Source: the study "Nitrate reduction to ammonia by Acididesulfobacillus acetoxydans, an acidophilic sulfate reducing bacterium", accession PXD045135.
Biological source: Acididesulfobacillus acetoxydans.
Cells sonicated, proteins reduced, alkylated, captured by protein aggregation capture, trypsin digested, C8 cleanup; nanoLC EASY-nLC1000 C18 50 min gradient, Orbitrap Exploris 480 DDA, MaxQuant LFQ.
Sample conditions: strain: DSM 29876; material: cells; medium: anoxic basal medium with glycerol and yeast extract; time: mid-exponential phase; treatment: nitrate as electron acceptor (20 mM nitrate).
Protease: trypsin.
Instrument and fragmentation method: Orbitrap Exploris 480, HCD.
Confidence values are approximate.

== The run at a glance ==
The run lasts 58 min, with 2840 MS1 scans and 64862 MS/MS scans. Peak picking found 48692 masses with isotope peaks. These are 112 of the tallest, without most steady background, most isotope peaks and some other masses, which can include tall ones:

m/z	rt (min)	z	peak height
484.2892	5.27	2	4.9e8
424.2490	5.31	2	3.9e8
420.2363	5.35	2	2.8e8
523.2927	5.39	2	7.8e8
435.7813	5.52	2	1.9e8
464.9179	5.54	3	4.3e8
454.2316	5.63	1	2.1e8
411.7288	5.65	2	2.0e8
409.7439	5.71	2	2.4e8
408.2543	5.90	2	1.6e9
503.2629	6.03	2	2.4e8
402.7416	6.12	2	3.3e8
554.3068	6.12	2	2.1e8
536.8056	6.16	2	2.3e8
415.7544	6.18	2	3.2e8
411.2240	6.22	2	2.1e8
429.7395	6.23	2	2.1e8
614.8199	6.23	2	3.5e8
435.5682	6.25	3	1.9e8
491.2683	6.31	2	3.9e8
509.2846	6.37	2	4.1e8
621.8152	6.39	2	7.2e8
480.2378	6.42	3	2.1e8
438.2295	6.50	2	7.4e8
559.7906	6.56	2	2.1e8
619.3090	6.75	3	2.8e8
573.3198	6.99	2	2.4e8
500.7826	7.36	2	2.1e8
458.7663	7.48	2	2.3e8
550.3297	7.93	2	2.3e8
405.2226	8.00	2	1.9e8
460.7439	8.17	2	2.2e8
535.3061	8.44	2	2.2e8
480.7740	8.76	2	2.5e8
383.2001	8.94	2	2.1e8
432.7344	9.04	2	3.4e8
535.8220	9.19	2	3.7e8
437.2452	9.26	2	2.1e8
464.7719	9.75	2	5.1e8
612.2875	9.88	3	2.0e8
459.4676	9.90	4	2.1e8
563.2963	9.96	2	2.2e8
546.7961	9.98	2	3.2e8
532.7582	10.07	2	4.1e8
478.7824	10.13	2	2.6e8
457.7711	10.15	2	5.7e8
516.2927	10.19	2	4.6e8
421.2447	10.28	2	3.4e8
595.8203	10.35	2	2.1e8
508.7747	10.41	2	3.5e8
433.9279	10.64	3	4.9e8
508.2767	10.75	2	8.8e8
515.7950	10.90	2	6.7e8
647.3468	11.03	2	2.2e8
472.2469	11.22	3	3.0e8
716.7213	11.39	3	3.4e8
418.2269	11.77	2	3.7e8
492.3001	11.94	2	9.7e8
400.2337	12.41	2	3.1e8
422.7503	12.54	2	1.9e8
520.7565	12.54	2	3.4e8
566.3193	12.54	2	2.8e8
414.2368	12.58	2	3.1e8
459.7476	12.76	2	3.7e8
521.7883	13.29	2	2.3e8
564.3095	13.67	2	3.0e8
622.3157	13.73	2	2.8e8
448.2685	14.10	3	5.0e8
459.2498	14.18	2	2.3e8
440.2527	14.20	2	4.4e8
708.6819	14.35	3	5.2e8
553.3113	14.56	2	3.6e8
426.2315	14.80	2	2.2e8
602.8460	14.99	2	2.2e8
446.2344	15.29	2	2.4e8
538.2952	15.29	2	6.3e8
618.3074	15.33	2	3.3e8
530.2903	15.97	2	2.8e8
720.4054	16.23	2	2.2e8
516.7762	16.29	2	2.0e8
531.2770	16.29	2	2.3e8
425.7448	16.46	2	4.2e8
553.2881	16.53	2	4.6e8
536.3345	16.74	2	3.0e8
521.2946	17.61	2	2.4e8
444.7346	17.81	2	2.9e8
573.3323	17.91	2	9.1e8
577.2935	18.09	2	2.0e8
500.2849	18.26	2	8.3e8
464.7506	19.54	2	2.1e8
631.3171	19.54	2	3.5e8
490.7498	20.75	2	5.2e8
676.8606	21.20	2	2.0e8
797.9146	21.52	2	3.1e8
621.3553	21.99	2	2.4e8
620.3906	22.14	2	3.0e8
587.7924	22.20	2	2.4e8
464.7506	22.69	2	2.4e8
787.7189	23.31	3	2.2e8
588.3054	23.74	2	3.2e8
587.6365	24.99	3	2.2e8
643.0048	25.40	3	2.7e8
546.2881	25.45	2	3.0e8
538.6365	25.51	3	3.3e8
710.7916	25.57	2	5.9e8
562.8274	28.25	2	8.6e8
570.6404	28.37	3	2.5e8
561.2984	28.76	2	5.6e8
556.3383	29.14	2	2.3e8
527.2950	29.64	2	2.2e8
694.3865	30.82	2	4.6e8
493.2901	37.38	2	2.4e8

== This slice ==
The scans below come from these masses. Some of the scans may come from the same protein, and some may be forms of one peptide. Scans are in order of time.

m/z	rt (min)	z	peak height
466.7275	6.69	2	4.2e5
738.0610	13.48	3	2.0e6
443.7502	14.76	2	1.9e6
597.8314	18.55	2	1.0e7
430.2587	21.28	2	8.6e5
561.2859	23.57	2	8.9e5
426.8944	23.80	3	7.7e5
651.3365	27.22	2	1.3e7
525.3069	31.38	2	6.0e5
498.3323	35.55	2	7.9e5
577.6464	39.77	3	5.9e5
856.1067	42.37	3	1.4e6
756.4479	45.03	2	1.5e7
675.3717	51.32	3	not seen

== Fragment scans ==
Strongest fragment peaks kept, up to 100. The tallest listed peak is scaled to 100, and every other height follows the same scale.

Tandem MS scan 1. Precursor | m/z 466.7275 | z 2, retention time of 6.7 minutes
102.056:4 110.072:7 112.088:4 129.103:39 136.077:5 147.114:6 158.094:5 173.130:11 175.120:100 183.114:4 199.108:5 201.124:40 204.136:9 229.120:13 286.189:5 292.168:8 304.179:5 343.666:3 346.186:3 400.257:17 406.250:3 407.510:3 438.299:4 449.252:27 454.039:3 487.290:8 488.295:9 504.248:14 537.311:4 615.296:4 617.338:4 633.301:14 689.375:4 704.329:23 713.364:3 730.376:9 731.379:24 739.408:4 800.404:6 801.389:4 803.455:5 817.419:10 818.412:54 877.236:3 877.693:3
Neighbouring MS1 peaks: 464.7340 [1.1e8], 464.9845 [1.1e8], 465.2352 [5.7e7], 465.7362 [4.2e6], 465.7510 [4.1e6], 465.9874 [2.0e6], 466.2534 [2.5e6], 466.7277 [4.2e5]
Sequence: DLAEGTGNR
Match probability: 0.99
Next best: -
Fragment ions: Imm-E = 102.056, Imm-R-NH3 = 112.088, y1-NH3 = 158.094, y1 = 175.120, a2 = 201.124, b2 = 229.120, y7-H2O²⁺ = 343.666, y3 = 346.186, y5 = 504.248, y6-H2O = 615.296, y6 = 633.301, y7 = 704.329, y8-NH3 = 800.404, y8 = 817.419

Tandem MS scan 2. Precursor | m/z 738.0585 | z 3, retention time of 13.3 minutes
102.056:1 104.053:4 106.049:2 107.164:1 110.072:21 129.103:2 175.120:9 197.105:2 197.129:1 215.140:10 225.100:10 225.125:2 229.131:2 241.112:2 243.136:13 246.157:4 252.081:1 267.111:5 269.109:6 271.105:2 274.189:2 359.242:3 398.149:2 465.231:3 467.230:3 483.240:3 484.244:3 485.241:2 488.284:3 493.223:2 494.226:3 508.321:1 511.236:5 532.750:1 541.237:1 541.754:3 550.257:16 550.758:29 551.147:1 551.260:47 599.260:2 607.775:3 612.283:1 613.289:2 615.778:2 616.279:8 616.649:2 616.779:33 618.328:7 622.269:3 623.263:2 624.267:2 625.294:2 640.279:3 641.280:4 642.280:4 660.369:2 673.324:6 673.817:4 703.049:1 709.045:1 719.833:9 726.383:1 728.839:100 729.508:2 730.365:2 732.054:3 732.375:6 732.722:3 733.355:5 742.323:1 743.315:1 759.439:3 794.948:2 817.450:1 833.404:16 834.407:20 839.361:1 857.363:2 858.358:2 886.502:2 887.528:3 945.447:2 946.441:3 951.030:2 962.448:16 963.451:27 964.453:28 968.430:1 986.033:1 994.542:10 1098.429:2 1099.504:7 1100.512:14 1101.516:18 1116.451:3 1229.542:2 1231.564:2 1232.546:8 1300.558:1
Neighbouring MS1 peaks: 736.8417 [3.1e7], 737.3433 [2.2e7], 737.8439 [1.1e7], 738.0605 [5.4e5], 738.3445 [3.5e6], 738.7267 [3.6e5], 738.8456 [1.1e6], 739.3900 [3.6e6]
Sequence: SHSEALNVETEKKVSVAEVR
Match probability: 0.90
Next best: -
Fragment ions: Imm-E = 102.056, Imm-H = 110.072, y1 = 175.120, a2 = 197.105, b2 = 225.100, y2 = 274.189, y9²⁺ = 508.321, b6 = 625.294, y6 = 660.369, p-H2O³⁺ = 732.054, p-NH3³⁺ = 732.375, y7 = 759.439, y16²⁺ = 886.502, y8 = 887.528, y17²⁺ = 951.030, y18-NH3²⁺ = 986.033, y18²⁺ = 994.542
Probable second peptide in the scan: ELMHETDEEIAR, charge 2, m/z 736.84; its peaks: b2 = 243.136, y2 = 246.157, y3 = 359.242, y4 = 488.284, b4 = 511.236, b5 = 640.279, y7 = 833.404, y8 = 962.448, y9 = 1099.504

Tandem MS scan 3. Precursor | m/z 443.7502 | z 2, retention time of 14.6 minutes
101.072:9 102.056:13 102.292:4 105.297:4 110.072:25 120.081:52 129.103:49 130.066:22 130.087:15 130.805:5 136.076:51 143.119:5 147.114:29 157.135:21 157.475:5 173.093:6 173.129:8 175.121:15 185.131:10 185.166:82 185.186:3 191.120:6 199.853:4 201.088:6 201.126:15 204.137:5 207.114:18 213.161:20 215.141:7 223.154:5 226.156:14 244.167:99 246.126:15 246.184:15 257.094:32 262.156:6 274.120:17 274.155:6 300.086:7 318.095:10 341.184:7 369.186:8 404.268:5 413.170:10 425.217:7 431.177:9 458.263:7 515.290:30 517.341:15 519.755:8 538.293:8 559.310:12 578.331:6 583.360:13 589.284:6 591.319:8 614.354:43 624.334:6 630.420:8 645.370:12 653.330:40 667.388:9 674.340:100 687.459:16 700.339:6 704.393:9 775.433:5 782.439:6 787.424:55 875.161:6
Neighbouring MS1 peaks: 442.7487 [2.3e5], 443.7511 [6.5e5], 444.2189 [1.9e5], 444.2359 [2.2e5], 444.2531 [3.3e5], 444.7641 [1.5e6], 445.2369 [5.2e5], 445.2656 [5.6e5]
Sequence: VLDDSLPK
Match probability: 0.99
Next best: -
Fragment ions: y1-H2O = 129.103, y1-NH3 = 130.087, y1 = 147.114, a2 = 185.166, b2 = 213.161, y2-H2O = 226.156, y2 = 244.167, internal DDS-H2O = 300.086, internal DDS = 318.095, internal LDDS = 431.177, y5 = 559.310, y6 = 674.340, y7 = 787.424

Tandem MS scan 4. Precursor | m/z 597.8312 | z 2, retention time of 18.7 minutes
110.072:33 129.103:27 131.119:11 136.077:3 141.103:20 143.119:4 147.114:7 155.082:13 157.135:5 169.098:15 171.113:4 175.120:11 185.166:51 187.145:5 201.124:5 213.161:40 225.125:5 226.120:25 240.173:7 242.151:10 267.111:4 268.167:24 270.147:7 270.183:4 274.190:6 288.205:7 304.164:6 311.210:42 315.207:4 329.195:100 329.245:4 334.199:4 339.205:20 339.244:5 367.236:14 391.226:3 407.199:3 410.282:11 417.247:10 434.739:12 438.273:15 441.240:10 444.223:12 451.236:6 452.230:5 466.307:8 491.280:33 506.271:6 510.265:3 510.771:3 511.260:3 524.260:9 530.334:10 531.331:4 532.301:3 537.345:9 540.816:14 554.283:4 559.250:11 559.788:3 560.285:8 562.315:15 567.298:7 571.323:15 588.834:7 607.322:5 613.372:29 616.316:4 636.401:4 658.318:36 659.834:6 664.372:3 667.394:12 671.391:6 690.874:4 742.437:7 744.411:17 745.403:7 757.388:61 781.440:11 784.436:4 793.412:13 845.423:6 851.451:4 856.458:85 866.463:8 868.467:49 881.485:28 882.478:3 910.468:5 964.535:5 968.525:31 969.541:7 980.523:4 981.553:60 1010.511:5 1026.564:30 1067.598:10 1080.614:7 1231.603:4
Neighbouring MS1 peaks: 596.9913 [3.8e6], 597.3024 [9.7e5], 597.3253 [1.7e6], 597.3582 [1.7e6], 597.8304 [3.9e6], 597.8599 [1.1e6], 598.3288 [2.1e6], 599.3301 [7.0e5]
Sequence: APGIVVVDDPGR
Match probability: 0.99
Next best: -
Fragment ions: a2 = 141.103, b2 = 169.098, y1 = 175.120, b3 = 226.120, internal PGI = 268.167, internal GIV = 270.183, a4 = 311.210, y3 = 329.195, b4 = 339.205, internal PGIV = 367.236, b5 = 438.273, y4 = 444.223, internal PGIVV = 466.307, b6 = 537.345, y5 = 559.250, y11²⁺ = 562.315, y6 = 658.318, y7 = 757.388, y8 = 856.458, b9 = 866.463, y9 = 969.541, y10 = 1026.564
Probable second peptide in the scan: IVISNHILRE, charge 2, m/z 597.36; its peaks: b2 = 213.161, y2 = 304.164, y3 = 417.247, y4 = 530.334, y5 = 667.394, y6 = 781.440, y7 = 868.467, y8 = 981.553

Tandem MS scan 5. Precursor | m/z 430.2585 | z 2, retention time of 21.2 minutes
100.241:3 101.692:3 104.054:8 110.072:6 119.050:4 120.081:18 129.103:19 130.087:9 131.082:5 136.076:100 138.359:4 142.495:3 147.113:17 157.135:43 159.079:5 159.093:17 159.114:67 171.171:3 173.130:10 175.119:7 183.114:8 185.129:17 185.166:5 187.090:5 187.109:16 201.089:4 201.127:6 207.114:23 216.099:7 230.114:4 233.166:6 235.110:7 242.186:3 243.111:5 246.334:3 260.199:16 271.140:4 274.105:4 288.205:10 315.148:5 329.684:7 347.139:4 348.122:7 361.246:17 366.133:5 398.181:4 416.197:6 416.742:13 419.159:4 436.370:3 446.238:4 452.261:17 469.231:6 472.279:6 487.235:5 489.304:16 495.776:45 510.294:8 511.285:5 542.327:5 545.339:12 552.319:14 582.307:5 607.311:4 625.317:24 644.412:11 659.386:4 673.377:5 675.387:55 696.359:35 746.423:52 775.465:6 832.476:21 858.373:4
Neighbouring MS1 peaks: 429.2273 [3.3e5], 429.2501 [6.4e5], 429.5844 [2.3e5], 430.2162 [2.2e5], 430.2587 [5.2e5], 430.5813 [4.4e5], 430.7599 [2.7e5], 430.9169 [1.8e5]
Sequence: LAWQTIK
Match probability: 0.99
Next best: -
Fragment ions: y1-H2O = 129.103, y1-NH3 = 130.087, y1 = 147.113, a2 = 157.135, Imm-W = 159.093, b2 = 185.129, y2-H2O = 242.186, y2 = 260.199, y5-NH3²⁺ = 329.684, y3 = 361.246, internal WQT-H2O = 398.181, internal WQT = 416.197, y4-NH3 = 472.279, internal AWQT = 487.235, y4 = 489.304, b5-H2O = 582.307, y5 = 675.387, y6 = 746.423

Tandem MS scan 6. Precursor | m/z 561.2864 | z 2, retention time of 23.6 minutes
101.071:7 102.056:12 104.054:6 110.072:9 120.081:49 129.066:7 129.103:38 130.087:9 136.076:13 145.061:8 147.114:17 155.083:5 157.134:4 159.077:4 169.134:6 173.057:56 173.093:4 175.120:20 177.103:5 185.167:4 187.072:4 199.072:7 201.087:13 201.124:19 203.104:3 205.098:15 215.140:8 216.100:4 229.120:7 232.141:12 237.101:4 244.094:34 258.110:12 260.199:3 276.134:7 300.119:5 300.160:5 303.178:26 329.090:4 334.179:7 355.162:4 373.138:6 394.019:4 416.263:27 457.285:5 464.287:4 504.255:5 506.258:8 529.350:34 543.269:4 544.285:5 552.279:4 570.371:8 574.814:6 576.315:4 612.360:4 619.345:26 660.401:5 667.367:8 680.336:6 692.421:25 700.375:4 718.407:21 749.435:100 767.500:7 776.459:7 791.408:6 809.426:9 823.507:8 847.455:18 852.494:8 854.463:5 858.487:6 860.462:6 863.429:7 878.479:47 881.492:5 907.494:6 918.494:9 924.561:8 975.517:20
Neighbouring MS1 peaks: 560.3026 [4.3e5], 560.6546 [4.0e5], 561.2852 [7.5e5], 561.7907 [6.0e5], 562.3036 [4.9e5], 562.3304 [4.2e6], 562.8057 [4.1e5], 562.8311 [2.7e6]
Sequence: DGAEGYLLAGR
Match probability: 0.99
Next best: -
Fragment ions: internal GA-CO = 101.071, Imm-E = 102.056, internal GA = 129.066, Imm-Y = 136.076, a2 = 145.061, internal EG-CO = 159.077, b2 = 173.057, internal AE-CO = 173.093, y1 = 175.120, internal EG = 187.072, internal AE = 201.087, a3 = 216.100, y2 = 232.141, b3 = 244.094, internal GAE = 258.110, y3 = 303.178, internal GYL = 334.179, b4 = 373.138, y4 = 416.263, y5 = 529.350, p-H2O²⁺ = 552.279, y6 = 692.421, y7 = 749.435, y8-H2O = 860.462, y8 = 878.479

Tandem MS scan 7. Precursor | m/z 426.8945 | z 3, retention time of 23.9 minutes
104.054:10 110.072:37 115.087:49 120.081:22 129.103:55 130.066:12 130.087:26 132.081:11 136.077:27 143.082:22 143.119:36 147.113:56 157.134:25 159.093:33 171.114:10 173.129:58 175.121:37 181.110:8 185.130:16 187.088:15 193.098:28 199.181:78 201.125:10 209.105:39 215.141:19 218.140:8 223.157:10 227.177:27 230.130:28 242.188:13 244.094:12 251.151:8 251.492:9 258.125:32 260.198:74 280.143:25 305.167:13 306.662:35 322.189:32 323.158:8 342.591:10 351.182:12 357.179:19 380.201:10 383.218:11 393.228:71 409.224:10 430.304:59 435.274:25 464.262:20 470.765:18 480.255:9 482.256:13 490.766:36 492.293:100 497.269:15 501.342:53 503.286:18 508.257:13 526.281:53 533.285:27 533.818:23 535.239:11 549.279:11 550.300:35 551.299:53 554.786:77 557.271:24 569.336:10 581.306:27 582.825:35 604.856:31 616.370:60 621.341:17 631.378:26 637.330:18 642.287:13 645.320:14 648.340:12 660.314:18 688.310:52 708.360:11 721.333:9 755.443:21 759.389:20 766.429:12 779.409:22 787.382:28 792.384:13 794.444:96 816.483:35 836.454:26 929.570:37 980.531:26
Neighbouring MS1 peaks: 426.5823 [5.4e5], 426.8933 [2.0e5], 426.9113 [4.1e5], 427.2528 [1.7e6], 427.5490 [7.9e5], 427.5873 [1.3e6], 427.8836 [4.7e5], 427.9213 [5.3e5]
Sequence: GIDRDMVVAFR
Match probability: 0.99
Next best: -
Fragment ions: Imm-M = 104.054, Imm-F = 120.081, a2 = 143.119, b2 = 171.114, y1 = 175.121, y2-NH3 = 305.167, y2 = 322.189, y3 = 393.228, y4 = 492.293, y8²⁺ = 497.269, y9²⁺ = 554.786, b5 = 557.271, a6 = 660.314, b6 = 688.310, a7 = 759.389, b7 = 787.382
Probable second peptide in the scan: AAAHLSLDAGILK, charge 3, m/z 427.25; its peaks: b2 = 143.082, y1 = 147.113, y2 = 260.198, b4 = 351.182, y4 = 430.304, b5 = 464.262, y5 = 501.342, b6 = 551.299, y6 = 616.370, b8 = 779.409, y8 = 816.483, y9 = 929.570

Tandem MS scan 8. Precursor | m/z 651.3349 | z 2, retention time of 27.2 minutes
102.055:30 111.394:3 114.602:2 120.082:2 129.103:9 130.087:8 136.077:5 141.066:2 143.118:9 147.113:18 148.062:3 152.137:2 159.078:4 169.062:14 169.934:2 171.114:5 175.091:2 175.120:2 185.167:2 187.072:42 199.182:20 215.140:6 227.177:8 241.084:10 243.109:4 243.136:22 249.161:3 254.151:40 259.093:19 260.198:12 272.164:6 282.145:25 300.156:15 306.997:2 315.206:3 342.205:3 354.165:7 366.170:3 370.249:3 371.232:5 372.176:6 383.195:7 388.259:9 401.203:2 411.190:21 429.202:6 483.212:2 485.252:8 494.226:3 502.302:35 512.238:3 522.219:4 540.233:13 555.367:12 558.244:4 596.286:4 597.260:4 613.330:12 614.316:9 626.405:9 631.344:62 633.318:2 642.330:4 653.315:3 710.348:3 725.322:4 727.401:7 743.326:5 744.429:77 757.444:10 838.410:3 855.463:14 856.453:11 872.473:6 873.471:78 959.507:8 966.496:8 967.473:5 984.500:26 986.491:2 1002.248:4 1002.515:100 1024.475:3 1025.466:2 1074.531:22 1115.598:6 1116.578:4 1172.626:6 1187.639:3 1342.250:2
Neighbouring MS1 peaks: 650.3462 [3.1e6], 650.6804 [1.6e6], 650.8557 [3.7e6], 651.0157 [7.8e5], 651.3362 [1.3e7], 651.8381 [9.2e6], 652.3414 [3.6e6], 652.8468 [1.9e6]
Sequence: EGIEELENQLK
Match probability: 0.99
Next best: -
Fragment ions: a1 = 102.055, y1-H2O = 129.103, y1-NH3 = 130.087, internal GI-CO = 143.118, y1 = 147.113, a2 = 159.078, b2-H2O = 169.062, internal GI = 171.114, b2 = 187.072, internal IE-CO = 215.140, internal EE-H2O = 241.084, internal NQ = 243.109, internal IE = 243.136, internal EE = 259.093, y2 = 260.198, a3 = 272.164, b3-H2O = 282.145, b3 = 300.156, y3-H2O = 370.249, y3-NH3 = 371.232, internal IEE = 372.176, y3 = 388.259, a4 = 401.203, b4-H2O = 411.190, b4 = 429.202, y4 = 502.302, b5-H2O = 540.233, b5 = 558.244, y5-H2O = 613.330, y5-NH3 = 614.316, y5 = 631.344, p-H2O²⁺ = 642.330, b6-H2O = 653.315, y6-NH3 = 727.401, y6 = 744.429, y7-H2O = 855.463, y7-NH3 = 856.453, y7 = 873.471, y8-H2O = 984.500, y8 = 1002.515, y9 = 1115.598, y10 = 1172.626
Probable second peptide in the scan: LLDSDMAPLVAR, charge 2, m/z 650.85; its peaks: y1 = 175.120, b2 = 227.177, b3 = 342.205, y5 = 555.367, y6 = 626.405, y7 = 757.444, y8 = 872.473, y9 = 959.507, y10 = 1074.531

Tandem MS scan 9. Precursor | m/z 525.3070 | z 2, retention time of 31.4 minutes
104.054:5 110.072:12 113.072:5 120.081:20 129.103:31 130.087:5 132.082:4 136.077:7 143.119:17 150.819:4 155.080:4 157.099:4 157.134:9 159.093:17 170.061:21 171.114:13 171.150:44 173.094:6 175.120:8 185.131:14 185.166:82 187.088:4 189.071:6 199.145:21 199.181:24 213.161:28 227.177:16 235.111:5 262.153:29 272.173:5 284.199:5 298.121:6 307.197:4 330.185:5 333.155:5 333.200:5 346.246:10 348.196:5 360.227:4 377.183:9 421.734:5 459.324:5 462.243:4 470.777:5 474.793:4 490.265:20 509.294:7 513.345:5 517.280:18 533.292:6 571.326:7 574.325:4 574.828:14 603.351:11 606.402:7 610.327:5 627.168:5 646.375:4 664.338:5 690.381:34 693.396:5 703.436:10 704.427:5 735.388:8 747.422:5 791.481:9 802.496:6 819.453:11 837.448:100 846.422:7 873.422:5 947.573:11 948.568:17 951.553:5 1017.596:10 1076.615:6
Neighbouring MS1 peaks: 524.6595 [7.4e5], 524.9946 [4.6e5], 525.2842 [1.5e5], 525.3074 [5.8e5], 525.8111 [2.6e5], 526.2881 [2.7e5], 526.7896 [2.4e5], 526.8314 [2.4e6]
Sequence: VIFSILDSR
Match probability: 0.99
Next best: -
Fragment ions: Imm-F = 120.081, y1 = 175.120, a2 = 185.166, b2 = 213.161, y2 = 262.153, internal IFS-H2O = 330.185, internal IFS = 348.196, b3 = 360.227, y3 = 377.183, y4 = 490.265, y5 = 603.351, y6 = 690.381, y7-H2O = 819.453, y7 = 837.448
Probable second peptide in the scan: VVILAEGVNAFIAKK, charge 3, m/z 524.66; its peaks: b2 = 199.145, y3 = 346.246, y5 = 606.402, y7 = 791.481, y9 = 947.573, y10 = 1076.615

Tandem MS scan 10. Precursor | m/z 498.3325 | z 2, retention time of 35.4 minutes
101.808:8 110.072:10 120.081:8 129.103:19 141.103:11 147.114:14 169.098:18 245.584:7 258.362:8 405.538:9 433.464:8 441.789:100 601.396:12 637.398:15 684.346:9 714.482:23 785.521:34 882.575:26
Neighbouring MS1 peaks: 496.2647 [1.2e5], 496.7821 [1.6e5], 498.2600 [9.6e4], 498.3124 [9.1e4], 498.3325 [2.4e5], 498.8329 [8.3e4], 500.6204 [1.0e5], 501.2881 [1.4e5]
Sequence: IPALLELVK
Match probability: 0.99
Next best: -
Fragment ions: y1-H2O = 129.103, internal PA-CO = 141.103, y1 = 147.114, internal PA = 169.098, y8²⁺ = 441.789, y5 = 601.396, b6 = 637.398, y6 = 714.482, y7 = 785.521, y8 = 882.575

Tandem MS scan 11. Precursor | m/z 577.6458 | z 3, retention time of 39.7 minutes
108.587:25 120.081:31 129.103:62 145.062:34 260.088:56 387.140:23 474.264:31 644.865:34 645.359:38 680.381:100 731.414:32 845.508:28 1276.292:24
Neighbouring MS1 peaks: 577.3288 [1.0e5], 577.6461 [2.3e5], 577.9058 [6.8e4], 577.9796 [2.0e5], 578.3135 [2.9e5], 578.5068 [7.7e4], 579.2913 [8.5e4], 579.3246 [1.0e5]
Sequence: SGDIAGAMALLKEIGER
Match probability: 0.90
Next best: -
Fragment ions: b2 = 145.062, b3 = 260.088, y4 = 474.264, y6 = 731.414

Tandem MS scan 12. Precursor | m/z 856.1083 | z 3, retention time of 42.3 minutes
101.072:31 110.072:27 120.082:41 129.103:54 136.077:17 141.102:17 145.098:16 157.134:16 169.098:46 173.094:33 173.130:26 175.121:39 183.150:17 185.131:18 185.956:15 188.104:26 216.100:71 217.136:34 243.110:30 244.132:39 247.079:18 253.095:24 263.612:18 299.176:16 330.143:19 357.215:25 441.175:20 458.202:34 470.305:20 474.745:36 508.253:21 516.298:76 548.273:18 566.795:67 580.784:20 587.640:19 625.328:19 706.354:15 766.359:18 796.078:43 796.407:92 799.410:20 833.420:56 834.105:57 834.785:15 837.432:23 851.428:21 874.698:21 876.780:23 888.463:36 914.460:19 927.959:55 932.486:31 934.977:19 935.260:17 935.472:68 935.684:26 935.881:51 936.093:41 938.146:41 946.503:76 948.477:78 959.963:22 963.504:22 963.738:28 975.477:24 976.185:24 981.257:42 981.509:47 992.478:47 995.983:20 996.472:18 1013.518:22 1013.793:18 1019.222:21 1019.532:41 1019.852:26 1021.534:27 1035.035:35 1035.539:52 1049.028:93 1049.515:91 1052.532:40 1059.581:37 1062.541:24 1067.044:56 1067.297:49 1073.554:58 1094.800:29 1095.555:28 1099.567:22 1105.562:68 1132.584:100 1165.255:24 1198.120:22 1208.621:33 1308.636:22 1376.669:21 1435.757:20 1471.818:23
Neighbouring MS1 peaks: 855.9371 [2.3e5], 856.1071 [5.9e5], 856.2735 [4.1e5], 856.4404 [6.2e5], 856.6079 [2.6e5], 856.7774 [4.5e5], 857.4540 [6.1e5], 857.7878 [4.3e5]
Sequence: ALAHDPDIILMDEPFGSLDPIMR
Match probability: 0.90
Next best: -
Fragment ions: Imm-H = 110.072, Imm-F = 120.082, a2 = 157.134, y1 = 175.121, b2 = 185.131, b5 = 508.253, y4 = 516.298, y10²⁺ = 566.795, b8 = 833.420, y8 = 888.463, b9 = 946.503, y17²⁺ = 981.509, y9 = 1035.539, b10 = 1059.581, y10 = 1132.584, y12 = 1376.669

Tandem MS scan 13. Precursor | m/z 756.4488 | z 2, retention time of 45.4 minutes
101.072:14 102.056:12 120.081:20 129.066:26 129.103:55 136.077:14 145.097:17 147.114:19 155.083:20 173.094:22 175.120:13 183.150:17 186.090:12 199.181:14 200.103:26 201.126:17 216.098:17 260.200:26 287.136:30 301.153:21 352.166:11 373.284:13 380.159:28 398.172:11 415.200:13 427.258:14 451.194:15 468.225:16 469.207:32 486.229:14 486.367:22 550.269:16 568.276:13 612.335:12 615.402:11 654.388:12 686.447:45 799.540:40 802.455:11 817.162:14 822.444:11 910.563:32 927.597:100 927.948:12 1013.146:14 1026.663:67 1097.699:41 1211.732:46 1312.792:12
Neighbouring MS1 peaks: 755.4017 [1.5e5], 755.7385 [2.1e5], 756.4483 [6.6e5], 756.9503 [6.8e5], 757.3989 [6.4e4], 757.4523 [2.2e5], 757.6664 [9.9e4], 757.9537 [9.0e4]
Sequence: GAATNAVQIAELLLK
Match probability: 0.99
Next best: -
Fragment ions: a2 = 101.072, Imm-E = 102.056, b2 = 129.066, y1-H2O = 129.103, internal AT-CO = 145.097, y1 = 147.114, internal AT-H2O = 155.083, internal AT = 173.094, internal NA = 186.090, b3 = 200.103, internal TN = 216.098, y2 = 260.200, internal ATN = 287.136, b4 = 301.153, y3 = 373.284, b5-NH3 = 398.172, b5 = 415.200, internal IAEL = 427.258, b6-H2O = 468.225, b6-NH3 = 469.207, b6 = 486.229, y4 = 486.367, b7-NH3 = 568.276, y5 = 615.402, y6 = 686.447, y7 = 799.540, y8-NH3 = 910.563, y8 = 927.597, y9 = 1026.663, y10 = 1097.699, y11 = 1211.732, y12 = 1312.792

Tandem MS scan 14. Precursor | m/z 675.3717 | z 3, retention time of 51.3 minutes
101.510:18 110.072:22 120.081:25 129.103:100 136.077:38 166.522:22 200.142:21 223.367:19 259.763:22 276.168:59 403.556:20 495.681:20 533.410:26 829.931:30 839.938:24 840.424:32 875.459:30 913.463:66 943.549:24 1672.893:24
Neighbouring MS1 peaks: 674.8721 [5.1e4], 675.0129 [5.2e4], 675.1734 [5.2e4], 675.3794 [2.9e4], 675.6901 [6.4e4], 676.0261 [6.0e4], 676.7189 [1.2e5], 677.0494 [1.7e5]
Sequence: no peptide assigned

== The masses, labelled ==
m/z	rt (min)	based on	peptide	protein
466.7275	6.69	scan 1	DLAEGTGNR	dnaG
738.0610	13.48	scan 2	SHSEALNVETEKKVSVAEVR	asd
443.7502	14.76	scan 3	VLDDSLPK	dnaG
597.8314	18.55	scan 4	APGIVVVDDPGR	asd
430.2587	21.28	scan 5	LAWQTIK	Quaternary amine transport ATP-binding protein (A0A8S0W2D5)
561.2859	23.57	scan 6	DGAEGYLLAGR	Na+/solute symporter (A0A8S0XYG3)
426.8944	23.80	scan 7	GIDRDMVVAFR	dnaG
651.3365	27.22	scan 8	EGIEELENQLK	asd
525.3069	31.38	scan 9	VIFSILDSR	dnaG
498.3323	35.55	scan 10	IPALLELVK	Na+/solute symporter (A0A8S0XYG3)
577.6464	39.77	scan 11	SGDIAGAMALLKEIGER	dnaG
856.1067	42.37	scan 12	ALAHDPDIILMDEPFGSLDPIMR	Quaternary amine transport ATP-binding protein (A0A8S0W2D5)
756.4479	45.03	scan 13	GAATNAVQIAELLLK	asd
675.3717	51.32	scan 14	unknown	-

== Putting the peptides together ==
- Scans 1, 3, 7, 9 and 11: 5 peptides of DNA primase (dnaG, A0A8S0XDF1). These scans cover residues 148-158, 207-215, 225-232, 541-549 and 596-612 of its 618 residues.
- Scans 2, 4, 8 and 13: 4 peptides of Aspartate-semialdehyde dehydrogenase (asd, A0A8S0WH87). These scans cover residues 161-171, 238-257, 263-274 and 316-330 of its 330 residues.
- Scans 5 and 12: 2 peptides of Quaternary amine transport ATP-binding protein (DEACI_1281, A0A8S0W2D5). These scans cover residues 119-141 and 211-217 of its 368 residues.
- Scans 6 and 10: 2 peptides of Na+/solute symporter (DEACI_2474, A0A8S0XYG3). These scans cover residues 30-40 and 464-472 of its 475 residues.